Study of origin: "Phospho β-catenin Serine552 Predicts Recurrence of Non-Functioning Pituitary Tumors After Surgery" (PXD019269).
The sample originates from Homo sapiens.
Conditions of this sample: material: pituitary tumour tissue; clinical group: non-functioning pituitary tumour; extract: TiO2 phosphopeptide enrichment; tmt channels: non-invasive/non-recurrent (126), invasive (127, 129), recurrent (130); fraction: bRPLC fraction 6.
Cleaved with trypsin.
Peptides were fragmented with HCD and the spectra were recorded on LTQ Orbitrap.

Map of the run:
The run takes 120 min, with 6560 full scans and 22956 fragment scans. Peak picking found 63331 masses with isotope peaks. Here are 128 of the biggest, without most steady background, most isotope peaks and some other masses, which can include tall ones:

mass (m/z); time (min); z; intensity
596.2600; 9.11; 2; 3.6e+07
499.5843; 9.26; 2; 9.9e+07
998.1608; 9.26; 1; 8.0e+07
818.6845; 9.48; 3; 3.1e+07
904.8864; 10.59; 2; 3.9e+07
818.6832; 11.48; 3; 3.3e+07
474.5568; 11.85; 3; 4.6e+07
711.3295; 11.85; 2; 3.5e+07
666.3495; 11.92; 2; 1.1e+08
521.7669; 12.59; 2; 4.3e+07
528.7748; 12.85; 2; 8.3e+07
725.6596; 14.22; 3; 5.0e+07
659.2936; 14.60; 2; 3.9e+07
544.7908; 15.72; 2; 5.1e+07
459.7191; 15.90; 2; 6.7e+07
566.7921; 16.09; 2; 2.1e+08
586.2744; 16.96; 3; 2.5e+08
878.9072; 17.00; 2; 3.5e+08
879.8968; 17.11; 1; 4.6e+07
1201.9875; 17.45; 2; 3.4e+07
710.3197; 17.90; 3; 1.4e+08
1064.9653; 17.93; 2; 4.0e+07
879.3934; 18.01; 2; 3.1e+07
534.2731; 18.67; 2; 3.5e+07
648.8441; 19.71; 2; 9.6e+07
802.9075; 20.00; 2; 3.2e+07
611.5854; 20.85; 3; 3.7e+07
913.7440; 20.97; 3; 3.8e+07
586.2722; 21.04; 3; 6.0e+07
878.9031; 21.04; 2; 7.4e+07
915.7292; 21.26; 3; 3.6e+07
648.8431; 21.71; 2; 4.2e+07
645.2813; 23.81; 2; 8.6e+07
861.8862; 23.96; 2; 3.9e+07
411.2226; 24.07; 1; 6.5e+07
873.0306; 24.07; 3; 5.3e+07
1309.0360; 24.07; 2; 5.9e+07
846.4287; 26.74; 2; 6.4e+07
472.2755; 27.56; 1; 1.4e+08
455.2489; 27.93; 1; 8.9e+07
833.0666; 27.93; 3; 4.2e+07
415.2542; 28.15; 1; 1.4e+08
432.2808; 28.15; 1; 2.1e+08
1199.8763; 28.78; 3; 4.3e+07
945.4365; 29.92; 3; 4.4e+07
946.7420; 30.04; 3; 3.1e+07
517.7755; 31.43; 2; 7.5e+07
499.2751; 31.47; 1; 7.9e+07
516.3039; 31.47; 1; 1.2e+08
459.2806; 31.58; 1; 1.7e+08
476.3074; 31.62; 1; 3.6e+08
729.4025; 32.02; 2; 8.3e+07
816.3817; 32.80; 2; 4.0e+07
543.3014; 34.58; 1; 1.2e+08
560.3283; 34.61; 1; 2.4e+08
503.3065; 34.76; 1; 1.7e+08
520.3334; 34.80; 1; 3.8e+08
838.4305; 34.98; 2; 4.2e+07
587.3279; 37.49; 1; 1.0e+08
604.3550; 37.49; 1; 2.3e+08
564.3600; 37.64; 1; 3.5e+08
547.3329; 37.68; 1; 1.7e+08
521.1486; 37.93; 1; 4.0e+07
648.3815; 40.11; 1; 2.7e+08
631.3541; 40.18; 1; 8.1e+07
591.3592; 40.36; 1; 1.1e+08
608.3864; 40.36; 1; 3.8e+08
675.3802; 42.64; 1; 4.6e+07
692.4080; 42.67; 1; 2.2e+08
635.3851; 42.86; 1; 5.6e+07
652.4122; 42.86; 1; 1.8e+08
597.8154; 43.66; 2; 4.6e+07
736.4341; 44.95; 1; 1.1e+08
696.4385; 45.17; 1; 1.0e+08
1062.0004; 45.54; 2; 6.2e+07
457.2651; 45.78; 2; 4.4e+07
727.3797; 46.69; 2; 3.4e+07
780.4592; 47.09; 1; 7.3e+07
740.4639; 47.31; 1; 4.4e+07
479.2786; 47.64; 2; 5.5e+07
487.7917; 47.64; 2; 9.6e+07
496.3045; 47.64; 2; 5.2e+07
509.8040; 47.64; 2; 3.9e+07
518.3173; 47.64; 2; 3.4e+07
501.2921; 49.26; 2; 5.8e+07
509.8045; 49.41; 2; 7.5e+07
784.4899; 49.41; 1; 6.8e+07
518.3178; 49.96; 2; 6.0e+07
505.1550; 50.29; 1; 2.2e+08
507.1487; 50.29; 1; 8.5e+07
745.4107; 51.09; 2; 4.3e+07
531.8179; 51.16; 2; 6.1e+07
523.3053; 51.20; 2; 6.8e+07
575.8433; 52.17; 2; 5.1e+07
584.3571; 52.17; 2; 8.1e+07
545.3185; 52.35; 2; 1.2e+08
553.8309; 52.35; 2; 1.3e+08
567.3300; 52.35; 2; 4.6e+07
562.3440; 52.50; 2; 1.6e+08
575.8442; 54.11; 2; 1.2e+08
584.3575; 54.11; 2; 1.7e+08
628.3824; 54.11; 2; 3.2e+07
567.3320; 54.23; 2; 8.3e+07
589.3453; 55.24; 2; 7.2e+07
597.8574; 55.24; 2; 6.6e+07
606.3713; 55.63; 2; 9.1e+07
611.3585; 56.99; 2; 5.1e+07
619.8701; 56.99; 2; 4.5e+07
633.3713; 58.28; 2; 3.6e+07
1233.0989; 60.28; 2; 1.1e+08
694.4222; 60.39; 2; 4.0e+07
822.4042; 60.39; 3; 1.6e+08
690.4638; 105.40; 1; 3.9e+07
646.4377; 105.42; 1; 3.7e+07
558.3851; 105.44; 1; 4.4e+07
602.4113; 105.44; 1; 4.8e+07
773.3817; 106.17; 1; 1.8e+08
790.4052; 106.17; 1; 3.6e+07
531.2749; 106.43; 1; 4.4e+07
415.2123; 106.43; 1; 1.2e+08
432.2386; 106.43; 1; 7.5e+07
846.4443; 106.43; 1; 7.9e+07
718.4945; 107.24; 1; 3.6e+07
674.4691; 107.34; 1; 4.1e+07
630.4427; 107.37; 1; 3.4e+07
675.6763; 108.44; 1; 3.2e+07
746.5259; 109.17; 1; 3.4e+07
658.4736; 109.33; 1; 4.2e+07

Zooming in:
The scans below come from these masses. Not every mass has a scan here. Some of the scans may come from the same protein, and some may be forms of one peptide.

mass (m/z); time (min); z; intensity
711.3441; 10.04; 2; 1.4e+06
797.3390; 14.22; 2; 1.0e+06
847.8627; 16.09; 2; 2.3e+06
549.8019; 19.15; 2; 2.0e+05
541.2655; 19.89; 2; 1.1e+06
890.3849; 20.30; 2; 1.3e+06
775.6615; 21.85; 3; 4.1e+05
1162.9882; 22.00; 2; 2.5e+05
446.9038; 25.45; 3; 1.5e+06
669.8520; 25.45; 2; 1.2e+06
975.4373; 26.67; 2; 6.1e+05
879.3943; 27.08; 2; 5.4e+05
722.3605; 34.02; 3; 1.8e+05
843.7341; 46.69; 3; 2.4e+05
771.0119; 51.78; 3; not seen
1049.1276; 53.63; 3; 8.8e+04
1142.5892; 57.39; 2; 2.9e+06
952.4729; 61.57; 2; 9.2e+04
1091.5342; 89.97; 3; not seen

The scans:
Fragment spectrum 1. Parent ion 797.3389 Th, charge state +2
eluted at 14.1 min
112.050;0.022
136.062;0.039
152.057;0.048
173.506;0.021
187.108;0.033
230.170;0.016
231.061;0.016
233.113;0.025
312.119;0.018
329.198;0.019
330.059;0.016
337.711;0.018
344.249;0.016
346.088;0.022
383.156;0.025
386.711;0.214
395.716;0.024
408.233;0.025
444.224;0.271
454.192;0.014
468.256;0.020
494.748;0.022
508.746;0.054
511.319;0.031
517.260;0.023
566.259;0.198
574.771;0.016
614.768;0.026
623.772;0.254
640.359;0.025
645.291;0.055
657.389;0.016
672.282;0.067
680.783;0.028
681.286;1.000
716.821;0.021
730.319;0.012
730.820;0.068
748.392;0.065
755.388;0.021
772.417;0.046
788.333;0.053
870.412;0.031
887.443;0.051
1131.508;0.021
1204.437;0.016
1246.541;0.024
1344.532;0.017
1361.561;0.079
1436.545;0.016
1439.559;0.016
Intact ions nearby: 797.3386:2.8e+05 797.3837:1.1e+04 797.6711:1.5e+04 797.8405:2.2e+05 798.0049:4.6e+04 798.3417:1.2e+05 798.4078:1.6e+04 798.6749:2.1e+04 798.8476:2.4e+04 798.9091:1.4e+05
Explained peaks: 233.11 [y2 +VD] | 657.39 [b4] | 772.42 [b5 +D] | 887.44 [b6 +D] | 444.22 [b6²⁺] | 508.75 [b7²⁺ +E] | 1131.51 [b8 +D] | 566.26 [b8²⁺] | 1246.54 [b9 +D] | 623.77 [b9²⁺] | 1361.56 [b10 +D] | 681.29 [b10²⁺] | 730.82 [b11²⁺ +V] | 511.32 [b3-NH3] | 640.36 [b4-NH3] | 755.39 [b5-NH3] | 870.41 [b6-NH3] | 614.77 [b9-H2O²⁺] | 1344.53 [b10-NH3] | 672.28 [b10-H2O²⁺] | 788.33 [p-H2O²⁺] | 231.06 [int(DD)] | 346.09 [int(DDD)] | 230.17 [whole tag]
Candidate: (+229.16)-RAAEDDEDDDVD
Match confidence: 99%
From: Prothymosin alpha (PTMA, P06454)

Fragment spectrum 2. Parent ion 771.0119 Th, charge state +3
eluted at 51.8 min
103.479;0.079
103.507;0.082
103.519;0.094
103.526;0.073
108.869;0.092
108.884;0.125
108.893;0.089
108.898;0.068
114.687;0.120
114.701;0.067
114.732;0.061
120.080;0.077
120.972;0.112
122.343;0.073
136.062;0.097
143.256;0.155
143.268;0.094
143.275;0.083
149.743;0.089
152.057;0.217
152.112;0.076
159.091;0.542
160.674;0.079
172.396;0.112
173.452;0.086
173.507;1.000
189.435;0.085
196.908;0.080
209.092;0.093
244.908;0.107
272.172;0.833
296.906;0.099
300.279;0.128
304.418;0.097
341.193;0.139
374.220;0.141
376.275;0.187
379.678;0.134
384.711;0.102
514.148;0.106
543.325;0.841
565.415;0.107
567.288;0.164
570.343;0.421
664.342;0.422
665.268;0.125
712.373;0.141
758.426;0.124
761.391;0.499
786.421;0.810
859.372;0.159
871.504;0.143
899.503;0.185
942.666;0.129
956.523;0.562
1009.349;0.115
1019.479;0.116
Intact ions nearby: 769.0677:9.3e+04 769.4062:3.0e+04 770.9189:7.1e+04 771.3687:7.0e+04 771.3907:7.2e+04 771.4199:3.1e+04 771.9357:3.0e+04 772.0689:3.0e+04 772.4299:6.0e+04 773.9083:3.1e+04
Explained peaks: 272.17 [y2 +PR] | 665.27 [y5 +PES(+79.97)] | 859.37 [y7 +PP] | 374.22 [b2 +(+229.16)-GS] | 570.34 [b4 +PV] | 786.42 [b6 +SE] | 899.50 [b7 +I] | 956.52 [b8 +G] | 341.19 [y3-H3PO4] | 567.29 [y5-H3PO4] | 664.34 [y6-H3PO4] | 761.39 [y7-H3PO4] | 758.43 [a6] | 871.50 [a7] | 159.09 [imm. W]
Candidate: (+229.16)-GSPVSEIGWET(+79.97)PPPES(+79.97)PR
Match confidence: 99%
From: Beta-1-syntrophin (SNTB1, Q13884)

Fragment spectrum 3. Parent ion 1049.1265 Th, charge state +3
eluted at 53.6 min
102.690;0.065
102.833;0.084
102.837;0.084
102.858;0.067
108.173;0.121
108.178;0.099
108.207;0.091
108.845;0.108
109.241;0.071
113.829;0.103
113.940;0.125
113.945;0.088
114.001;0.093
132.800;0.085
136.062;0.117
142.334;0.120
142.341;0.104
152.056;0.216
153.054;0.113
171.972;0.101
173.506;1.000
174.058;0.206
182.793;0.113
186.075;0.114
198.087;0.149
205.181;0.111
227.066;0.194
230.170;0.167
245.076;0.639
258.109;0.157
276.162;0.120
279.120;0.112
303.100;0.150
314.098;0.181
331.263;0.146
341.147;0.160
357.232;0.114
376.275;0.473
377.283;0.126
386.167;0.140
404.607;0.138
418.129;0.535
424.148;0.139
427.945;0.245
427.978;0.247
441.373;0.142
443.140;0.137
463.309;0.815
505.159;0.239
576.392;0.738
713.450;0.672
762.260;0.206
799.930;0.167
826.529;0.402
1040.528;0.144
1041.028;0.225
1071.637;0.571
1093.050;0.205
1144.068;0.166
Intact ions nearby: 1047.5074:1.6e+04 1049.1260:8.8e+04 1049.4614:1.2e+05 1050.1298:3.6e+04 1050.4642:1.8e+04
Explained peaks: 376.28 [y1 +K(+229.16)] | 463.31 [y2 +S] | 576.39 [y3 +L] | 713.45 [y4 +H] | 357.23 [y4²⁺] | 826.53 [y5 +L] | 1071.64 [y8 +SSA] | 174.06 [b1 +(+42.01)-M] | 303.10 [b2 +E] | 418.13 [b3 +D] | 505.16 [b4 +S] | 762.26 [b6 +QE] | 799.93 [y13-H3PO4²⁺] | 1093.05 [y19-H3PO4²⁺] | 227.07 [int(ED-H2O)] | 245.08 [int(ED)] | 258.11 [int(QE)] | 386.17 [int(PSSN)] | 230.17 [whole tag]
Candidate: (+42.01)-MEDSQETSPSSNNSS(+79.97)EELSSALHLSK(+229.16)
Match confidence: 35%
Alternatives: (+42.01)-MEDSQETSPSSNNS(+79.97)SEELSSALHLSK(+229.16) - 35%; (+42.01)-MEDSQETS(+79.97)PSSNNSSEELSSALHLSK(+229.16) - 15%; (+42.01)-MEDSQETSPS(+79.97)SNNSSEELSSALHLSK(+229.16) - 5%
The fragments leave the site open.
From: N-terminal EF-hand calcium-binding protein 1 (NECAB1, Q8N987)

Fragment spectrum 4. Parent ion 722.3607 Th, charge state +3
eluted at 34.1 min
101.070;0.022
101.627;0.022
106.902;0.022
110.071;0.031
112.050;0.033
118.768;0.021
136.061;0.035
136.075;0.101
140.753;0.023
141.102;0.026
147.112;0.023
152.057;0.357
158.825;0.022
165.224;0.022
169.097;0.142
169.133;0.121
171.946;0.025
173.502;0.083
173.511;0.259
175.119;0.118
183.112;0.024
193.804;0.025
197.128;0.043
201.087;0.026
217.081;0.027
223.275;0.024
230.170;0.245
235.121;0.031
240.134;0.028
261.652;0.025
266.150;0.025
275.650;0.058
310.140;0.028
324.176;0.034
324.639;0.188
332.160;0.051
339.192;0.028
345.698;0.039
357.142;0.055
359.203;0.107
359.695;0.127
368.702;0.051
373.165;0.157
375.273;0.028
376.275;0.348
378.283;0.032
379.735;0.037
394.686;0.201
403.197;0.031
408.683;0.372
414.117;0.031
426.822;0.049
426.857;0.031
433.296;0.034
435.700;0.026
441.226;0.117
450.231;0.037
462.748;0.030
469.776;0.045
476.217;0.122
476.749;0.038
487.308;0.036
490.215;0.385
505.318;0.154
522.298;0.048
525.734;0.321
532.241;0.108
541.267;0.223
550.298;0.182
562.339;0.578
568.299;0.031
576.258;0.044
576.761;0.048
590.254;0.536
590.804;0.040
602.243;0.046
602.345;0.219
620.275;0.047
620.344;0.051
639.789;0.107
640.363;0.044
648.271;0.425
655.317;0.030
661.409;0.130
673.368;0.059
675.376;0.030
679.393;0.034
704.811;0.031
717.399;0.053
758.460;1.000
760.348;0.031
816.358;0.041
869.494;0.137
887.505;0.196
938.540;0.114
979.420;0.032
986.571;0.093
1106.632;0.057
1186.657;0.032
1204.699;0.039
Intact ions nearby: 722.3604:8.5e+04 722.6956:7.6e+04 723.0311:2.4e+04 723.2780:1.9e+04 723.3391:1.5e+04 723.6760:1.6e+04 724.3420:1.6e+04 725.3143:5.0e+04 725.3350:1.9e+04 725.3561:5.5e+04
Explained peaks: 376.28 [y1 +K(+229.16)] | 505.32 [y2 +E] | 562.34 [y3 +G] | 661.41 [y4 +V] | 758.46 [y5 +P] | 379.74 [y5²⁺] | 887.51 [y6 +E] | 986.57 [y7 +V] | 1186.66 [y9 +AE] | 648.27 [b4] | 324.64 [b4²⁺] | 373.17 [b5²⁺ +P] | 816.36 [b6 +A] | 408.68 [b6²⁺] | 979.42 [b7 +Y] | 490.22 [b7²⁺] | 525.73 [b8²⁺ +A] | 590.25 [b9²⁺ +E] | 639.79 [b10²⁺ +V] | 487.31 [y2-H2O] | 869.49 [y6-H2O] | 550.30 [b4-H3PO4] | 275.65 [b4-H3PO4²⁺] | 324.18 [b5-H3PO4²⁺] | 359.70 [b6-H3PO4²⁺] | 441.23 [b7-H3PO4²⁺] | 476.75 [b8-H3PO4²⁺] | 541.27 [b9-H3PO4²⁺] | 590.80 [b10-H3PO4²⁺] | 655.32 [b11-H3PO4²⁺] | 620.28 [a4] | 141.10 [int(PA-CO)] | 169.10 [int(PA)] | 169.13 [int(PV-CO)] | 197.13 [int(PV)] | 201.09 [int(AE)] | 235.12 [int(HP)] | 332.16 [int(PAY)] | 403.20 [int(PAYA)] | 532.24 [int(PAYAE)] | 110.07 [imm. H] | 136.08 [imm. Y] | 230.17 [whole tag]
Candidate: (+229.16)-GS(+79.97)GHPAYAEVEPVGEK(+229.16)
Match confidence: 99%
From: Plexin domain-containing protein 2 (PLXDC2, Q6UX71)

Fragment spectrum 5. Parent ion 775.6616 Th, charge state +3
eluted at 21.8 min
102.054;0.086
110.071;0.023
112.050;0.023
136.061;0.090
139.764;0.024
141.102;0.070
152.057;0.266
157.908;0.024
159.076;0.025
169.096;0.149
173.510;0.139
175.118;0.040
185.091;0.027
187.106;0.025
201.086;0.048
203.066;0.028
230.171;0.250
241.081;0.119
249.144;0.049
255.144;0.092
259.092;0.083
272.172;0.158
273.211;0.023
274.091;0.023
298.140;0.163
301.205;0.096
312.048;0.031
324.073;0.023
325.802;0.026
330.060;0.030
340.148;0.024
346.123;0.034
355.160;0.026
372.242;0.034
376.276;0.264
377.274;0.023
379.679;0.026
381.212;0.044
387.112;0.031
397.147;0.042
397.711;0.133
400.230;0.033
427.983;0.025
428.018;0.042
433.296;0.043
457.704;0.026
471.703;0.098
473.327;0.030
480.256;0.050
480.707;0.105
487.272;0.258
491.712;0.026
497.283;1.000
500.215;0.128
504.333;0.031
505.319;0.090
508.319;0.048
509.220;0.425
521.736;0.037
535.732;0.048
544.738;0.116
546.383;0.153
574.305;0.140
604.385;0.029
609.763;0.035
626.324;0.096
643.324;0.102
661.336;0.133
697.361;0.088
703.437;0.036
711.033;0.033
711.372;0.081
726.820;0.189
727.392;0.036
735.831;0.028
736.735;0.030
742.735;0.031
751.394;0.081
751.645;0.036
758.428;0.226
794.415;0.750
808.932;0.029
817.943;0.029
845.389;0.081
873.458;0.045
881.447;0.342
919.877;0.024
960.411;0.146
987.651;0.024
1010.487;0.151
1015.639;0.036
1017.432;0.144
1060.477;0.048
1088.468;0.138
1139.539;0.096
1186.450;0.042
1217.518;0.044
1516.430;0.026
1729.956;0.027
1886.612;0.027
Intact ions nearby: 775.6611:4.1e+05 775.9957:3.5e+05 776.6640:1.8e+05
Explained peaks: 175.12 [y1 +R] | 272.17 [y2 +P] | 400.23 [y4 +GA] | 497.28 [y5 +P] | 249.14 [y5²⁺] | 626.32 [y6 +E] | 697.36 [y7 +A] | 794.42 [y8 +P] | 397.71 [y8²⁺] | 881.45 [y9 +S] | 1010.49 [y10 +E] | 1139.54 [y11 +E] | 301.21 [b1 +(+229.16)-A] | 372.24 [b2 +A] | 487.27 [b3 +D] | 574.31 [b4 +S] | 661.34 [b5 +S] | 1186.45 [b10] | 255.14 [y2-NH3] | 480.26 [y5-NH3] | 643.32 [b5-H2O] | 845.39 [b7-H3PO4] | 960.41 [b8-H3PO4] | 1017.43 [b9-H3PO4] | 1088.47 [b10-H3PO4] | 1217.52 [b11-H3PO4] | 273.21 [a1] | 141.10 [int(PA-CO)] | 169.10 [int(PA)] | 185.09 [int(SP)] | 201.09 [int(AE)] | 203.07 [int(DS)] | 241.08 [int(EE-H2O)] | 259.09 [int(EE)] | 298.14 [int(PAE)] | 346.12 [int(EES)] | 355.16 [int(AEPG)] | 102.05 [imm. E] | 230.17 [whole tag]
Candidate: (+229.16)-AADSSDS(+79.97)DGAEESPAEPGAPR
Match confidence: 75%
Alternatives: (+229.16)-AADSS(+79.97)DSDGAEESPAEPGAPR - 20%
The fragments leave the site open.
From: Intron Large complex component GCFC2 (GCFC2, P16383)

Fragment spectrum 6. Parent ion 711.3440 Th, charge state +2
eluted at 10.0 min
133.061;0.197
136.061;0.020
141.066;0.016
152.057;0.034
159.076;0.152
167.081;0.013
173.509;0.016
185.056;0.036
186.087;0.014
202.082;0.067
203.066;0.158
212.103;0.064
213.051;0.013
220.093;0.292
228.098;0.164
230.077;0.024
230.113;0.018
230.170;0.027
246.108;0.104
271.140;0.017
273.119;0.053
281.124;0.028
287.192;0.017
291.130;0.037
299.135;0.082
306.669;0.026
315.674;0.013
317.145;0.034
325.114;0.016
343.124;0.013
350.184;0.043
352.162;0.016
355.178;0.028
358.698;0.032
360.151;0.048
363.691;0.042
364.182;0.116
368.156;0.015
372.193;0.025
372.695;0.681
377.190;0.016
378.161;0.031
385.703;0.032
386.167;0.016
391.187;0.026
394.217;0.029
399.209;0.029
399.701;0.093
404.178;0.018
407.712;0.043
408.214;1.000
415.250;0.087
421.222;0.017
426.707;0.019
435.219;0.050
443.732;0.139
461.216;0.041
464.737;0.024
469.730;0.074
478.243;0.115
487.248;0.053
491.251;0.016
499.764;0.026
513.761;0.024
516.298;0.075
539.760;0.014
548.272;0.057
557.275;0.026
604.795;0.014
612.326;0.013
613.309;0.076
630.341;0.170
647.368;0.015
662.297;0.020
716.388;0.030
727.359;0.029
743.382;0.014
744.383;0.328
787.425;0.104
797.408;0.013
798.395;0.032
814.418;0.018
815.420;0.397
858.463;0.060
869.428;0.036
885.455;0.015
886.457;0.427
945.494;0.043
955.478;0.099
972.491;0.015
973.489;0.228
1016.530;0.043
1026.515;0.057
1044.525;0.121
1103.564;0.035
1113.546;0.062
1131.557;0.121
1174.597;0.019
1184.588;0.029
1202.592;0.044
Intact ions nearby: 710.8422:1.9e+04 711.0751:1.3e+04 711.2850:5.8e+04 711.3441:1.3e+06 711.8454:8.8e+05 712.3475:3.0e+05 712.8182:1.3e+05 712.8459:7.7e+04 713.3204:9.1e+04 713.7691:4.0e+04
Explained peaks: 133.06 [y1 +N] | 220.09 [y2 +S] | 291.13 [y3 +A] | 378.16 [y4 +S] | 287.19 [b1 +(+229.16)-G] | 415.25 [b2 +Q] | 516.30 [b3 +T] | 630.34 [b4 +N] | 744.38 [b5 +N] | 815.42 [b6 +A] | 886.46 [b7 +A] | 973.49 [b8 +S] | 1044.53 [b9 +A] | 1131.56 [b10 +S] | 1202.59 [b11 +A] | 202.08 [y2-H2O] | 203.07 [y2-NH3] | 273.12 [y3-H2O] | 360.15 [y4-H2O] | 612.33 [b4-H2O] | 613.31 [b4-NH3] | 727.36 [b5-NH3] | 797.41 [b6-H2O] | 798.40 [b6-NH3] | 869.43 [b7-NH3] | 955.48 [b8-H2O] | 1026.52 [b9-H2O] | 1113.55 [b10-H2O] | 1184.59 [b11-H2O] | 716.39 [a5] | 787.43 [a6] | 858.46 [a7] | 945.49 [a8] | 1016.53 [a9] | 1103.56 [a10] | 1174.60 [a11] | 141.07 [int(AS-H2O)] | 159.08 [int(AS)] | 186.09 [int(NA)] | 212.10 [int(QT-H2O)] | 228.10 [int(SAS-H2O)] | 230.11 [int(QT)] | 246.11 [int(SAS)] | 317.15 [int(ASAS)] | 230.17 [whole tag]
Candidate: (+229.16)-GQTNNAASASASN
Match confidence: 99%
From: Glycogen synthase kinase-3 beta (GSK3B, P49841)

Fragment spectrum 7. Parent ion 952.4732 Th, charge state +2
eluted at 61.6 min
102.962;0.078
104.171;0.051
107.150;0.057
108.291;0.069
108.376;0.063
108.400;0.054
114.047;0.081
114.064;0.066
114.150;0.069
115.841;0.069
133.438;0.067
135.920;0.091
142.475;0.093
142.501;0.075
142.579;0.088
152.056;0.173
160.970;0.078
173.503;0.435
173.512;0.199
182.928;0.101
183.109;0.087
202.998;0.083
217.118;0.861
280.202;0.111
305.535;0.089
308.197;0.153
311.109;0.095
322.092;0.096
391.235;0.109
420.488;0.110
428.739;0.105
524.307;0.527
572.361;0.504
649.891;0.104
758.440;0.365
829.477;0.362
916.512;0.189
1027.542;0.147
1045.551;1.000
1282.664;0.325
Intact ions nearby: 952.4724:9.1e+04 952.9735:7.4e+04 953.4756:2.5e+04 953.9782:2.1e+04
Explained peaks: 217.12 [y2 +PT] | 524.31 [y5 +PPL] | 572.36 [b3 +(+229.16)-TQL] | 758.44 [b4 +W] | 829.48 [b5 +A] | 916.51 [b6 +S] | 1045.55 [b7 +E] | 1027.54 [b7-H2O] | 1282.66 [b10-H3PO4] | 308.20 [int(PPL)]
Candidate: (+229.16)-TQLWASEPGT(+79.97)PPLPT
Match confidence: 99%
From: Serrate RNA effector molecule homolog (SRRT, Q9BXP5)

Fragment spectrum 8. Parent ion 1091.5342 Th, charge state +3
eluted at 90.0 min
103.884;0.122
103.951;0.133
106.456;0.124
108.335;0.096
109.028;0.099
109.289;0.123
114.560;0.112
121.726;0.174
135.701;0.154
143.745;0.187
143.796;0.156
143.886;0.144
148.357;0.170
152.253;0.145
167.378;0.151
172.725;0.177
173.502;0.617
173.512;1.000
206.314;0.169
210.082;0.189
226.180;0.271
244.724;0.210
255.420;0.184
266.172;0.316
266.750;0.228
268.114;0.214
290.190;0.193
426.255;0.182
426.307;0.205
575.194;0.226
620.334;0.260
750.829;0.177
Explained peaks: none made
Candidate: no peptide assigned

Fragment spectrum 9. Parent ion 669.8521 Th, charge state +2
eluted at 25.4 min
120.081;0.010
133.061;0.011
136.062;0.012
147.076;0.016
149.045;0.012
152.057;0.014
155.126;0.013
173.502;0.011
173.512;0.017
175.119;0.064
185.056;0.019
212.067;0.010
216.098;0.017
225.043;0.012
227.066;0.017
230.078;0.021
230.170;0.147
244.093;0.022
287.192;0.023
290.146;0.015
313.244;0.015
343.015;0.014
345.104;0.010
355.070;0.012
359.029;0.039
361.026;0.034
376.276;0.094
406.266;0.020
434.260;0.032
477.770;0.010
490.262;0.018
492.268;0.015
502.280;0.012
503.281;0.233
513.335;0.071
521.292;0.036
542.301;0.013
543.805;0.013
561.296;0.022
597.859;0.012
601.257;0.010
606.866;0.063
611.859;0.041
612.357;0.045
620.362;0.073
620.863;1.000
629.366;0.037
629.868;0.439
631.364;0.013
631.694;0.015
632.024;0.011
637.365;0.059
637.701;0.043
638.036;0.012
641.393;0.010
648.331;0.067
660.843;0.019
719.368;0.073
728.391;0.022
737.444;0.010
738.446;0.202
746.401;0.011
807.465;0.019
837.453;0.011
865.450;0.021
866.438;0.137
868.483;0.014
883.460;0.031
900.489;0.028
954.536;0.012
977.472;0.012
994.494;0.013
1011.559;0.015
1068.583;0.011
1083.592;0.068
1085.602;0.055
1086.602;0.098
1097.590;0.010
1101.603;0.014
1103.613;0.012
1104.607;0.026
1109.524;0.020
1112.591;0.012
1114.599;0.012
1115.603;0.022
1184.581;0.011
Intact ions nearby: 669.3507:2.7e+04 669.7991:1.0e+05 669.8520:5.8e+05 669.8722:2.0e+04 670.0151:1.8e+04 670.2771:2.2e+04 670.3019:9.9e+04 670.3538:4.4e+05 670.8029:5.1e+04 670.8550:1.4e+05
Explained peaks: 376.28 [y1 +K(+229.16)] | 513.34 [y2 +H] | 641.39 [y3 +Q] | 738.45 [y4 +P] | 287.19 [b1 +(+229.16)-G] | 434.26 [b2 +F] | 601.26 [b3 +S(+79.97)] | 807.47 [y5-H3PO4] | 954.54 [y6-H3PO4] | 477.77 [y6-H3PO4²⁺] | 503.28 [b3-H3PO4] | 728.39 [b5-H3PO4] | 865.45 [b6-H3PO4] | 406.27 [a2] | 620.86 [p-H3PO4²⁺] | 660.84 [p-H2O²⁺] | 120.08 [imm. F] | 230.17 [whole tag]
Candidate: (+229.16)-GFS(+79.97)PQHK(+229.16)
Match confidence: 99%
From: Protein phosphatase 3 catalytic subunit alpha (PPP3CA, Q08209)

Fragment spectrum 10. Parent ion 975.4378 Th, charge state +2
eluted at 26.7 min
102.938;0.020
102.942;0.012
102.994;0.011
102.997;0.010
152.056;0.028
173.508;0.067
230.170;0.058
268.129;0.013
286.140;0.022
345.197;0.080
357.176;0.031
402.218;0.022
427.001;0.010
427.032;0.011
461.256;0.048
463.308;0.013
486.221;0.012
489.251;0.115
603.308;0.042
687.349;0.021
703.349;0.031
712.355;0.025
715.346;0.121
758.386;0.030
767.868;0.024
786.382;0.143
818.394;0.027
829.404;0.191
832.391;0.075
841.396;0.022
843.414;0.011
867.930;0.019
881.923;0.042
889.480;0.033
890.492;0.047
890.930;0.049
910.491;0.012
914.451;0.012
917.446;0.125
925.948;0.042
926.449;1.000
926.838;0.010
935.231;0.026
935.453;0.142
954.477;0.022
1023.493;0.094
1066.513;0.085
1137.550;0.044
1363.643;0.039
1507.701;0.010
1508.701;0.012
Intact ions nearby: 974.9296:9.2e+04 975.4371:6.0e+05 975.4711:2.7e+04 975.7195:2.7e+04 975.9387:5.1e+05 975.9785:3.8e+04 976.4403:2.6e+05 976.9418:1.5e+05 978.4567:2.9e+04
Explained peaks: 603.31 [y5] | 829.40 [y7 +PE] | 345.20 [b1 +(+229.16)-D] | 402.22 [b2 +G] | 489.25 [b3 +S] | 715.35 [b5 +PE] | 786.38 [b6 +A] | 954.48 [b8 +PA] | 1066.51 [y10-H3PO4] | 1137.55 [y11-H3PO4] | 1363.64 [y13-H3PO4] | 1507.70 [y15-H3PO4] | 1023.49 [b9-H3PO4] | 703.35 [b12-H3PO4²⁺] | 767.87 [b13-H3PO4²⁺] | 832.39 [b14-H3PO4²⁺] | 881.92 [b15-H3PO4²⁺] | 461.26 [a3] | 687.35 [a5] | 758.39 [a6] | 926.45 [p-H3PO4²⁺] | 230.17 [whole tag] | 1508.70 [y15-H3PO4 M+1]
Candidate: (+229.16)-DGSPEAPAS(+79.97)PEREEVA
Match confidence: 99%
From: Microtubule-associated protein 2 (MAP2, P11137)

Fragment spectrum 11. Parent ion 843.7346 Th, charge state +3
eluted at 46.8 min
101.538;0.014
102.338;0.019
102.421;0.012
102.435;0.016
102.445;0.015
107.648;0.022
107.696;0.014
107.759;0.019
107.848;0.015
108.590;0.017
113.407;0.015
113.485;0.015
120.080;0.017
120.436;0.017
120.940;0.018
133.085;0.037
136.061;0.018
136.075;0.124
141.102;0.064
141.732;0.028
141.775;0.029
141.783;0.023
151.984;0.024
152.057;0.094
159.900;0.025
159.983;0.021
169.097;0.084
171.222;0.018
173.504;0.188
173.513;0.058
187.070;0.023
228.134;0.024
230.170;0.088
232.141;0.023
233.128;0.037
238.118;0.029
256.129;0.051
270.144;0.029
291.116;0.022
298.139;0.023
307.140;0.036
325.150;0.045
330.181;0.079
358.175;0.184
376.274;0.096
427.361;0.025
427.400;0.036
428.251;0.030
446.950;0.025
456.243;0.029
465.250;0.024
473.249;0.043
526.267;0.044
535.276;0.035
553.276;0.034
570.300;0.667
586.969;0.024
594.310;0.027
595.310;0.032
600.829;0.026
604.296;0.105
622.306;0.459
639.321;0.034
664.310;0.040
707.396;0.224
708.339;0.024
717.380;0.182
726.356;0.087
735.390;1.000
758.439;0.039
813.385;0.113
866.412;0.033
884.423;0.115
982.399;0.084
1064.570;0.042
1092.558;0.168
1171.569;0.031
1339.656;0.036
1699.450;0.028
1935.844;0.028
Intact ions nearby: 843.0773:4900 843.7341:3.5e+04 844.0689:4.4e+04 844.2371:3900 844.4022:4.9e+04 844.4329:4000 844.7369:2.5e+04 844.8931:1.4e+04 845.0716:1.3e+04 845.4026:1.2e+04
Explained peaks: 232.14 [y2 +GR] | 473.25 [y5 +PGS] | 570.30 [y6 +P] | 982.40 [y10] | 535.28 [b3 +(+229.16)-SMS] | 622.31 [b4 +S] | 735.39 [b5 +I] | 1092.56 [b8 +PPY] | 553.28 [y6-NH3] | 639.32 [y7-H3PO4] | 726.36 [y8-H3PO4] | 813.39 [y9-H3PO4] | 884.42 [y10-H3PO4] | 1171.57 [y13-H3PO4] | 1339.66 [y15-H3PO4] | 604.30 [b4-H2O] | 717.38 [b5-H2O] | 594.31 [a4] | 707.40 [a5] | 1064.57 [a8] | 141.10 [int(PA-CO)] | 169.10 [int(PA)] | 238.12 [int(PAS-H2O)] | 256.13 [int(PAS)] | 358.18 [int(PPY)] | 456.24 [int(PASSL)] | 526.27 [int(PPYPA)] | 136.08 [imm. Y] | 230.17 [whole tag]
Candidate: (+229.16)-SMSSIPPYPASSLASSS(+79.97)PPGSGR
Match confidence: 85%
Alternatives: (+229.16)-SMSSIPPYPASSLASS(+79.97)SPPGSGR - 10%
The fragments leave the site open.
From: Liprin-alpha-1 (PPFIA1, Q13136)

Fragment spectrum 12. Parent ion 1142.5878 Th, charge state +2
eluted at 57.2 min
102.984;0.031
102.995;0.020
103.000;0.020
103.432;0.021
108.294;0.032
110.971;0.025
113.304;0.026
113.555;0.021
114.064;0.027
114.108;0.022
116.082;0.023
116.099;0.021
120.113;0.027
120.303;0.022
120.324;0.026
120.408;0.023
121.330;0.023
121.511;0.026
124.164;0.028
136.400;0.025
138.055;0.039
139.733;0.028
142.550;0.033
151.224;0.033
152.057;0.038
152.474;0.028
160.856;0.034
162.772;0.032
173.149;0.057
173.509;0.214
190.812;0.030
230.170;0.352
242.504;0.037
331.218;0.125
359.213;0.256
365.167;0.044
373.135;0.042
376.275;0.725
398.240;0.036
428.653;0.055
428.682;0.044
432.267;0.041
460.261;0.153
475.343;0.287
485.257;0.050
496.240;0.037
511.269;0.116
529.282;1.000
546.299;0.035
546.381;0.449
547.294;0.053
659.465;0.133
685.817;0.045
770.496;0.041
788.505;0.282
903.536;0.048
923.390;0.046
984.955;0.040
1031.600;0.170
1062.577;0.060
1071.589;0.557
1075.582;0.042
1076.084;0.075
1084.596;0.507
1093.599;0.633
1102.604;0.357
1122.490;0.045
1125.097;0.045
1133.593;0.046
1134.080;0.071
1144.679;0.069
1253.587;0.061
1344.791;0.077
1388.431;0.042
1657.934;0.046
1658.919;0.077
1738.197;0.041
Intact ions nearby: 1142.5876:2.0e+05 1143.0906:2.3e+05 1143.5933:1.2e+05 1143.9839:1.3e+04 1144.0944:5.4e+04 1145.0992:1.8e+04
Explained peaks: 376.28 [y1 +K(+229.16)] | 475.34 [y2 +V] | 546.38 [y3 +A] | 659.47 [y4 +I] | 788.51 [y5 +E] | 903.54 [y6 +D] | 1031.60 [y7 +Q] | 1144.68 [y8 +I] | 1344.79 [y10 +SL] | 359.21 [b1 +(+229.16)-E] | 460.26 [b2 +T] | 547.29 [b3 +S] | 1253.59 [b9] | 770.50 [y5-H2O] | 529.28 [b3-H2O] | 1122.49 [b8-H2O] | 331.22 [a1] | 432.27 [a2] | 1093.60 [p-H3PO4²⁺] | 1133.59 [p-H2O²⁺] | 1134.08 [p-NH3²⁺] | 373.14 [int(QDE)] | 230.17 [whole tag]
Candidate: (+229.16)-ETSPES(+79.97)SLIQDEIAVK(+229.16)
Match confidence: 60%
Alternatives: (+229.16)-ETS(+79.97)PESSLIQDEIAVK(+229.16) - 35%
The fragments leave the site open.
From: Microtubule-associated protein 2 (MAP2, P11137)

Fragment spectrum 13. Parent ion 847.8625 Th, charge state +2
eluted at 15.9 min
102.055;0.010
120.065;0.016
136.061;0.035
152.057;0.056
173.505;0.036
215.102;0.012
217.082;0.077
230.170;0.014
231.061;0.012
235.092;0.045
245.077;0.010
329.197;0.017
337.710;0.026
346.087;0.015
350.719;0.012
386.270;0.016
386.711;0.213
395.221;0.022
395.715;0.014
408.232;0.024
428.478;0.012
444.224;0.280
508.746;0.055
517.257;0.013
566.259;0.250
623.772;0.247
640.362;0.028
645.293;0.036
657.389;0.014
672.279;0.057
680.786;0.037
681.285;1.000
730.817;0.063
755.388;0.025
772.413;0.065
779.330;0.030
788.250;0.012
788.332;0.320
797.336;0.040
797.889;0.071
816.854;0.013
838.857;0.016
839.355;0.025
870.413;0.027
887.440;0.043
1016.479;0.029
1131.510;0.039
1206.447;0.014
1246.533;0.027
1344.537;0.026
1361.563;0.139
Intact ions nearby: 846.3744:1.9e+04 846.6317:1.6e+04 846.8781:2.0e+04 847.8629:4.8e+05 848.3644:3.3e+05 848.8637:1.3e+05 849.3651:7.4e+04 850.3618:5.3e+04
Compared with scan 1, this peptide measures about 101.05 Da heavier. Shared peaks include that scan's b7²⁺, b8, b8²⁺, b9, b9²⁺, b10, b10²⁺ and b11²⁺.
Explained peaks: 120.07 [y1 +T] | 235.09 [y2 +D] | 386.27 [b1 +(+229.16)-R] | 657.39 [b4 +AAE] | 772.41 [b5 +D] | 887.44 [b6 +D] | 444.22 [b6²⁺] | 1016.48 [b7 +E] | 508.75 [b7²⁺] | 1131.51 [b8 +D] | 566.26 [b8²⁺] | 1246.53 [b9 +D] | 623.77 [b9²⁺] | 1361.56 [b10 +D] | 681.29 [b10²⁺] | 730.82 [b11²⁺ +V] | 788.33 [b12²⁺ +D] | 102.06 [y1-H2O] | 217.08 [y2-H2O] | 640.36 [b4-NH3] | 755.39 [b5-NH3] | 870.41 [b6-NH3] | 1344.54 [b10-NH3] | 672.28 [b10-H2O²⁺] | 779.33 [b12-H2O²⁺] | 838.86 [p-H2O²⁺] | 839.36 [p-NH3²⁺] | 215.10 [int(DV)] | 231.06 [int(DD)] | 245.08 [int(ED)] | 346.09 [int(DDD)] | 230.17 [whole tag]
Candidate: (+229.16)-RAAEDDEDDDVDT
Match confidence: 99%
From: Prothymosin alpha (PTMA, P06454)

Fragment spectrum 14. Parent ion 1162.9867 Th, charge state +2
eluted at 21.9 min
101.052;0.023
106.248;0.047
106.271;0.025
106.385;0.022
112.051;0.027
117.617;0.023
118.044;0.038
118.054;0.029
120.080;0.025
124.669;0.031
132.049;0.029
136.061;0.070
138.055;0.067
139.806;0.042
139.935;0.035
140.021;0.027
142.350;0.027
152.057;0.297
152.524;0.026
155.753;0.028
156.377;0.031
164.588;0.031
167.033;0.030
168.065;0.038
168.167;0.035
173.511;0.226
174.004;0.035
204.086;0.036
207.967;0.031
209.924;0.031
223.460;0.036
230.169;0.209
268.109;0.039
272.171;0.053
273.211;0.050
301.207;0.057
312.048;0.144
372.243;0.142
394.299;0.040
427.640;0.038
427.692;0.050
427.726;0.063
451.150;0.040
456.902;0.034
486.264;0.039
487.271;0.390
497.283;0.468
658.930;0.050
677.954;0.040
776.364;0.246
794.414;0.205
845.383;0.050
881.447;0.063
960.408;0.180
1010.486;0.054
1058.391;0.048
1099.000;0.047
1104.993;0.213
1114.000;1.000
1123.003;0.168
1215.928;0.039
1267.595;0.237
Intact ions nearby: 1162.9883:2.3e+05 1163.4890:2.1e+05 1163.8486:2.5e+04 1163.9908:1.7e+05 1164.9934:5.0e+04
Explained peaks: 272.17 [y2 +PR] | 497.28 [y5 +PGA] | 794.41 [y8 +PAE] | 881.45 [y9 +S] | 1010.49 [y10 +E] | 1267.60 [y13 +GAE] | 301.21 [b1 +(+229.16)-A] | 372.24 [b2 +A] | 487.27 [b3 +D] | 776.36 [b6 +SSD] | 1058.39 [b8 +S(+79.97)D] | 845.38 [b7-H3PO4] | 960.41 [b8-H3PO4] | 273.21 [a1] | 1114.00 [p-H3PO4²⁺] | 230.17 [whole tag]
Candidate: (+229.16)-AADSSDS(+79.97)DGAEESPAEPGAPR
Match confidence: 95%
From: Intron Large complex component GCFC2 (GCFC2, P16383)

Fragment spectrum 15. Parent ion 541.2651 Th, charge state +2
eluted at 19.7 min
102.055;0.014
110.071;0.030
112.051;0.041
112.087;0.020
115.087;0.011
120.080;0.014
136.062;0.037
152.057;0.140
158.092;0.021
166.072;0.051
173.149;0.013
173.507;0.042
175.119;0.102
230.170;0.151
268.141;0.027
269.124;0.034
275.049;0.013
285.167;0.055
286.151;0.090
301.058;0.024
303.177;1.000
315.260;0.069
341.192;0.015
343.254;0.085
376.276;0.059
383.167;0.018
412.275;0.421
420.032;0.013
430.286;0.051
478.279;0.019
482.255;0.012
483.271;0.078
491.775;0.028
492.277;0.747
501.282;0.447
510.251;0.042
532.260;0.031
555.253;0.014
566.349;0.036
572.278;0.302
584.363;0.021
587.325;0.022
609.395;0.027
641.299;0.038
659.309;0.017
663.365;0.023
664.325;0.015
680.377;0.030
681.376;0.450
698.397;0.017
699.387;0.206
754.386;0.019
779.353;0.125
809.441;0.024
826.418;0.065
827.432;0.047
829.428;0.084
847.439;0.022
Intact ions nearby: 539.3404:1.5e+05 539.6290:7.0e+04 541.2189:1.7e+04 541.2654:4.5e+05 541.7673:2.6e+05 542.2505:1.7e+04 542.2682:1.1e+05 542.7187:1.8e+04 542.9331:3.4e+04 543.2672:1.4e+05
Explained peaks: 175.12 [y1 +R] | 303.18 [y2 +Q] | 572.28 [y5 +PGD] | 343.25 [b1 +(+229.16)-I] | 510.25 [b2 +S(+79.97)] | 664.33 [b4 +PG] | 779.35 [b5 +D] | 158.09 [y1-NH3] | 285.17 [y2-H2O] | 286.15 [y2-NH3] | 555.25 [y5-NH3] | 641.30 [y6-H3PO4] | 412.28 [b2-H3PO4] | 566.35 [b4-H3PO4] | 681.38 [b5-H3PO4] | 809.44 [b6-H3PO4] | 315.26 [a1] | 482.26 [a2] | 492.28 [p-H3PO4²⁺] | 532.26 [p-H2O²⁺] | 112.09 [imm. R-NH3] | 230.17 [whole tag]
Candidate: (+229.16)-IS(+79.97)PGDQR
Match confidence: 98%
From: Neural proliferation differentiation and control protein 1 (NPDC1, Q9NQX5)

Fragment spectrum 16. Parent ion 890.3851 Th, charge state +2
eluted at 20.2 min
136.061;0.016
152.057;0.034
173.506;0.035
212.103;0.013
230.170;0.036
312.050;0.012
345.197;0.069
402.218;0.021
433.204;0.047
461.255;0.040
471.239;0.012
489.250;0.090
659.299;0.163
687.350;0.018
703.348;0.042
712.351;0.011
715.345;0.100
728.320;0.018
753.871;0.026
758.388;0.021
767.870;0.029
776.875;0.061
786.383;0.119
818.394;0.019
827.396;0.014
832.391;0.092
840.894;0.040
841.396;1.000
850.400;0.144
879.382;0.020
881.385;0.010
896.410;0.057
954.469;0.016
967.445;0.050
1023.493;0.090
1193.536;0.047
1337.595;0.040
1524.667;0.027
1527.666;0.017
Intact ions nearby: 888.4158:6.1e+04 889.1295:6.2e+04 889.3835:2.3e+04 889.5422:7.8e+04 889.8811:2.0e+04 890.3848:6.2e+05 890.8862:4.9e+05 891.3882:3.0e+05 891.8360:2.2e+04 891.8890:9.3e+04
Compared with scan 10, the neutral mass is about 170.11 Da lighter. Shared peaks include that scan's b1, b2, b3, b5, b6 and b8. Moved by the same mass: scan 10's y5 to 433.20 (y3 here), y7 to 659.30 (y5 here).
Explained peaks: 433.20 [y3 +REE] | 659.30 [y5 +PE] | 345.20 [b1 +(+229.16)-D] | 402.22 [b2 +G] | 489.25 [b3 +S] | 715.35 [b5 +PE] | 786.38 [b6 +A] | 954.47 [b8 +PA] | 728.32 [y6-H3PO4] | 896.41 [y8-H3PO4] | 967.45 [y9-H3PO4] | 1193.54 [y11-H3PO4] | 1337.60 [y13-H3PO4] | 471.24 [b3-H2O] | 1023.49 [b9-H3PO4] | 703.35 [b12-H3PO4²⁺] | 767.87 [b13-H3PO4²⁺] | 461.26 [a3] | 687.35 [a5] | 758.39 [a6] | 841.40 [p-H3PO4²⁺] | 881.39 [p-H2O²⁺] | 230.17 [whole tag]
Candidate: (+229.16)-DGSPEAPAS(+79.97)PEREE
Match confidence: 99%
From: Microtubule-associated protein 2 (MAP2, P11137)

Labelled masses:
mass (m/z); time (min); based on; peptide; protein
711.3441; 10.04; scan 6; (+229.16)-GQTNNAASASASN; GSK3B
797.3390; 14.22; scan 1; (+229.16)-RAAEDDEDDDVD; PTMA
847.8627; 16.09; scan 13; (+229.16)-RAAEDDEDDDVDT; PTMA
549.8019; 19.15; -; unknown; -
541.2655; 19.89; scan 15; (+229.16)-IS(+79.97)PGDQR; NPDC1
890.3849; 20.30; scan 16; (+229.16)-DGSPEAPAS(+79.97)PEREE; MAP2
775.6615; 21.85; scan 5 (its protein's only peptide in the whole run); (+229.16)-AADSSDS(+79.97)DGAEESPAEPGAPR (site uncertain); GCFC2 (rests on one peptide)
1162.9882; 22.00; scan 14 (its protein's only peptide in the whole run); (+229.16)-AADSSDS(+79.97)DGAEESPAEPGAPR; GCFC2 (rests on one peptide)
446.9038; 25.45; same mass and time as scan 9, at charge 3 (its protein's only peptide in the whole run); (+229.16)-GFS(+79.97)PQHK(+229.16); PPP3CA (rests on one peptide)
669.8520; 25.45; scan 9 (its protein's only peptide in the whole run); (+229.16)-GFS(+79.97)PQHK(+229.16); PPP3CA (rests on one peptide)
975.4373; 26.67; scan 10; (+229.16)-DGSPEAPAS(+79.97)PEREEVA; MAP2
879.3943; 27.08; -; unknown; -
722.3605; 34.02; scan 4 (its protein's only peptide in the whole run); (+229.16)-GS(+79.97)GHPAYAEVEPVGEK(+229.16); PLXDC2 (rests on one peptide)
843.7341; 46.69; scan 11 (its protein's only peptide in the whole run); (+229.16)-SMSSIPPYPASSLASSS(+79.97)PPGSGR (site uncertain); PPFIA1 (rests on one peptide)
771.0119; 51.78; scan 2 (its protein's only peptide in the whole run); (+229.16)-GSPVSEIGWET(+79.97)PPPES(+79.97)PR; SNTB1 (rests on one peptide)
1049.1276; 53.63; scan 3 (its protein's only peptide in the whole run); (+42.01)-MEDSQETSPSSNNSS(+79.97)EELSSALHLSK(+229.16) (site uncertain); NECAB1 (rests on one peptide)
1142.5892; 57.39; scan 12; (+229.16)-ETSPES(+79.97)SLIQDEIAVK(+229.16) (site uncertain); MAP2
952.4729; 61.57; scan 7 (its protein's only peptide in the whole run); (+229.16)-TQLWASEPGT(+79.97)PPLPT; SRRT (rests on one peptide)
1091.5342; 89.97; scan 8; unknown; -

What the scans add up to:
- Scans 1 and 13: 2 peptides of Prothymosin alpha (PTMA, P06454). These scans cover residues 90-102 of its 111 residues.
- Scans 10, 12 and 16: 3 peptides of Microtubule-associated protein 2 (MAP2, P11137). These scans cover residues 1153-1168 and 1345-1360 of its 1827 residues.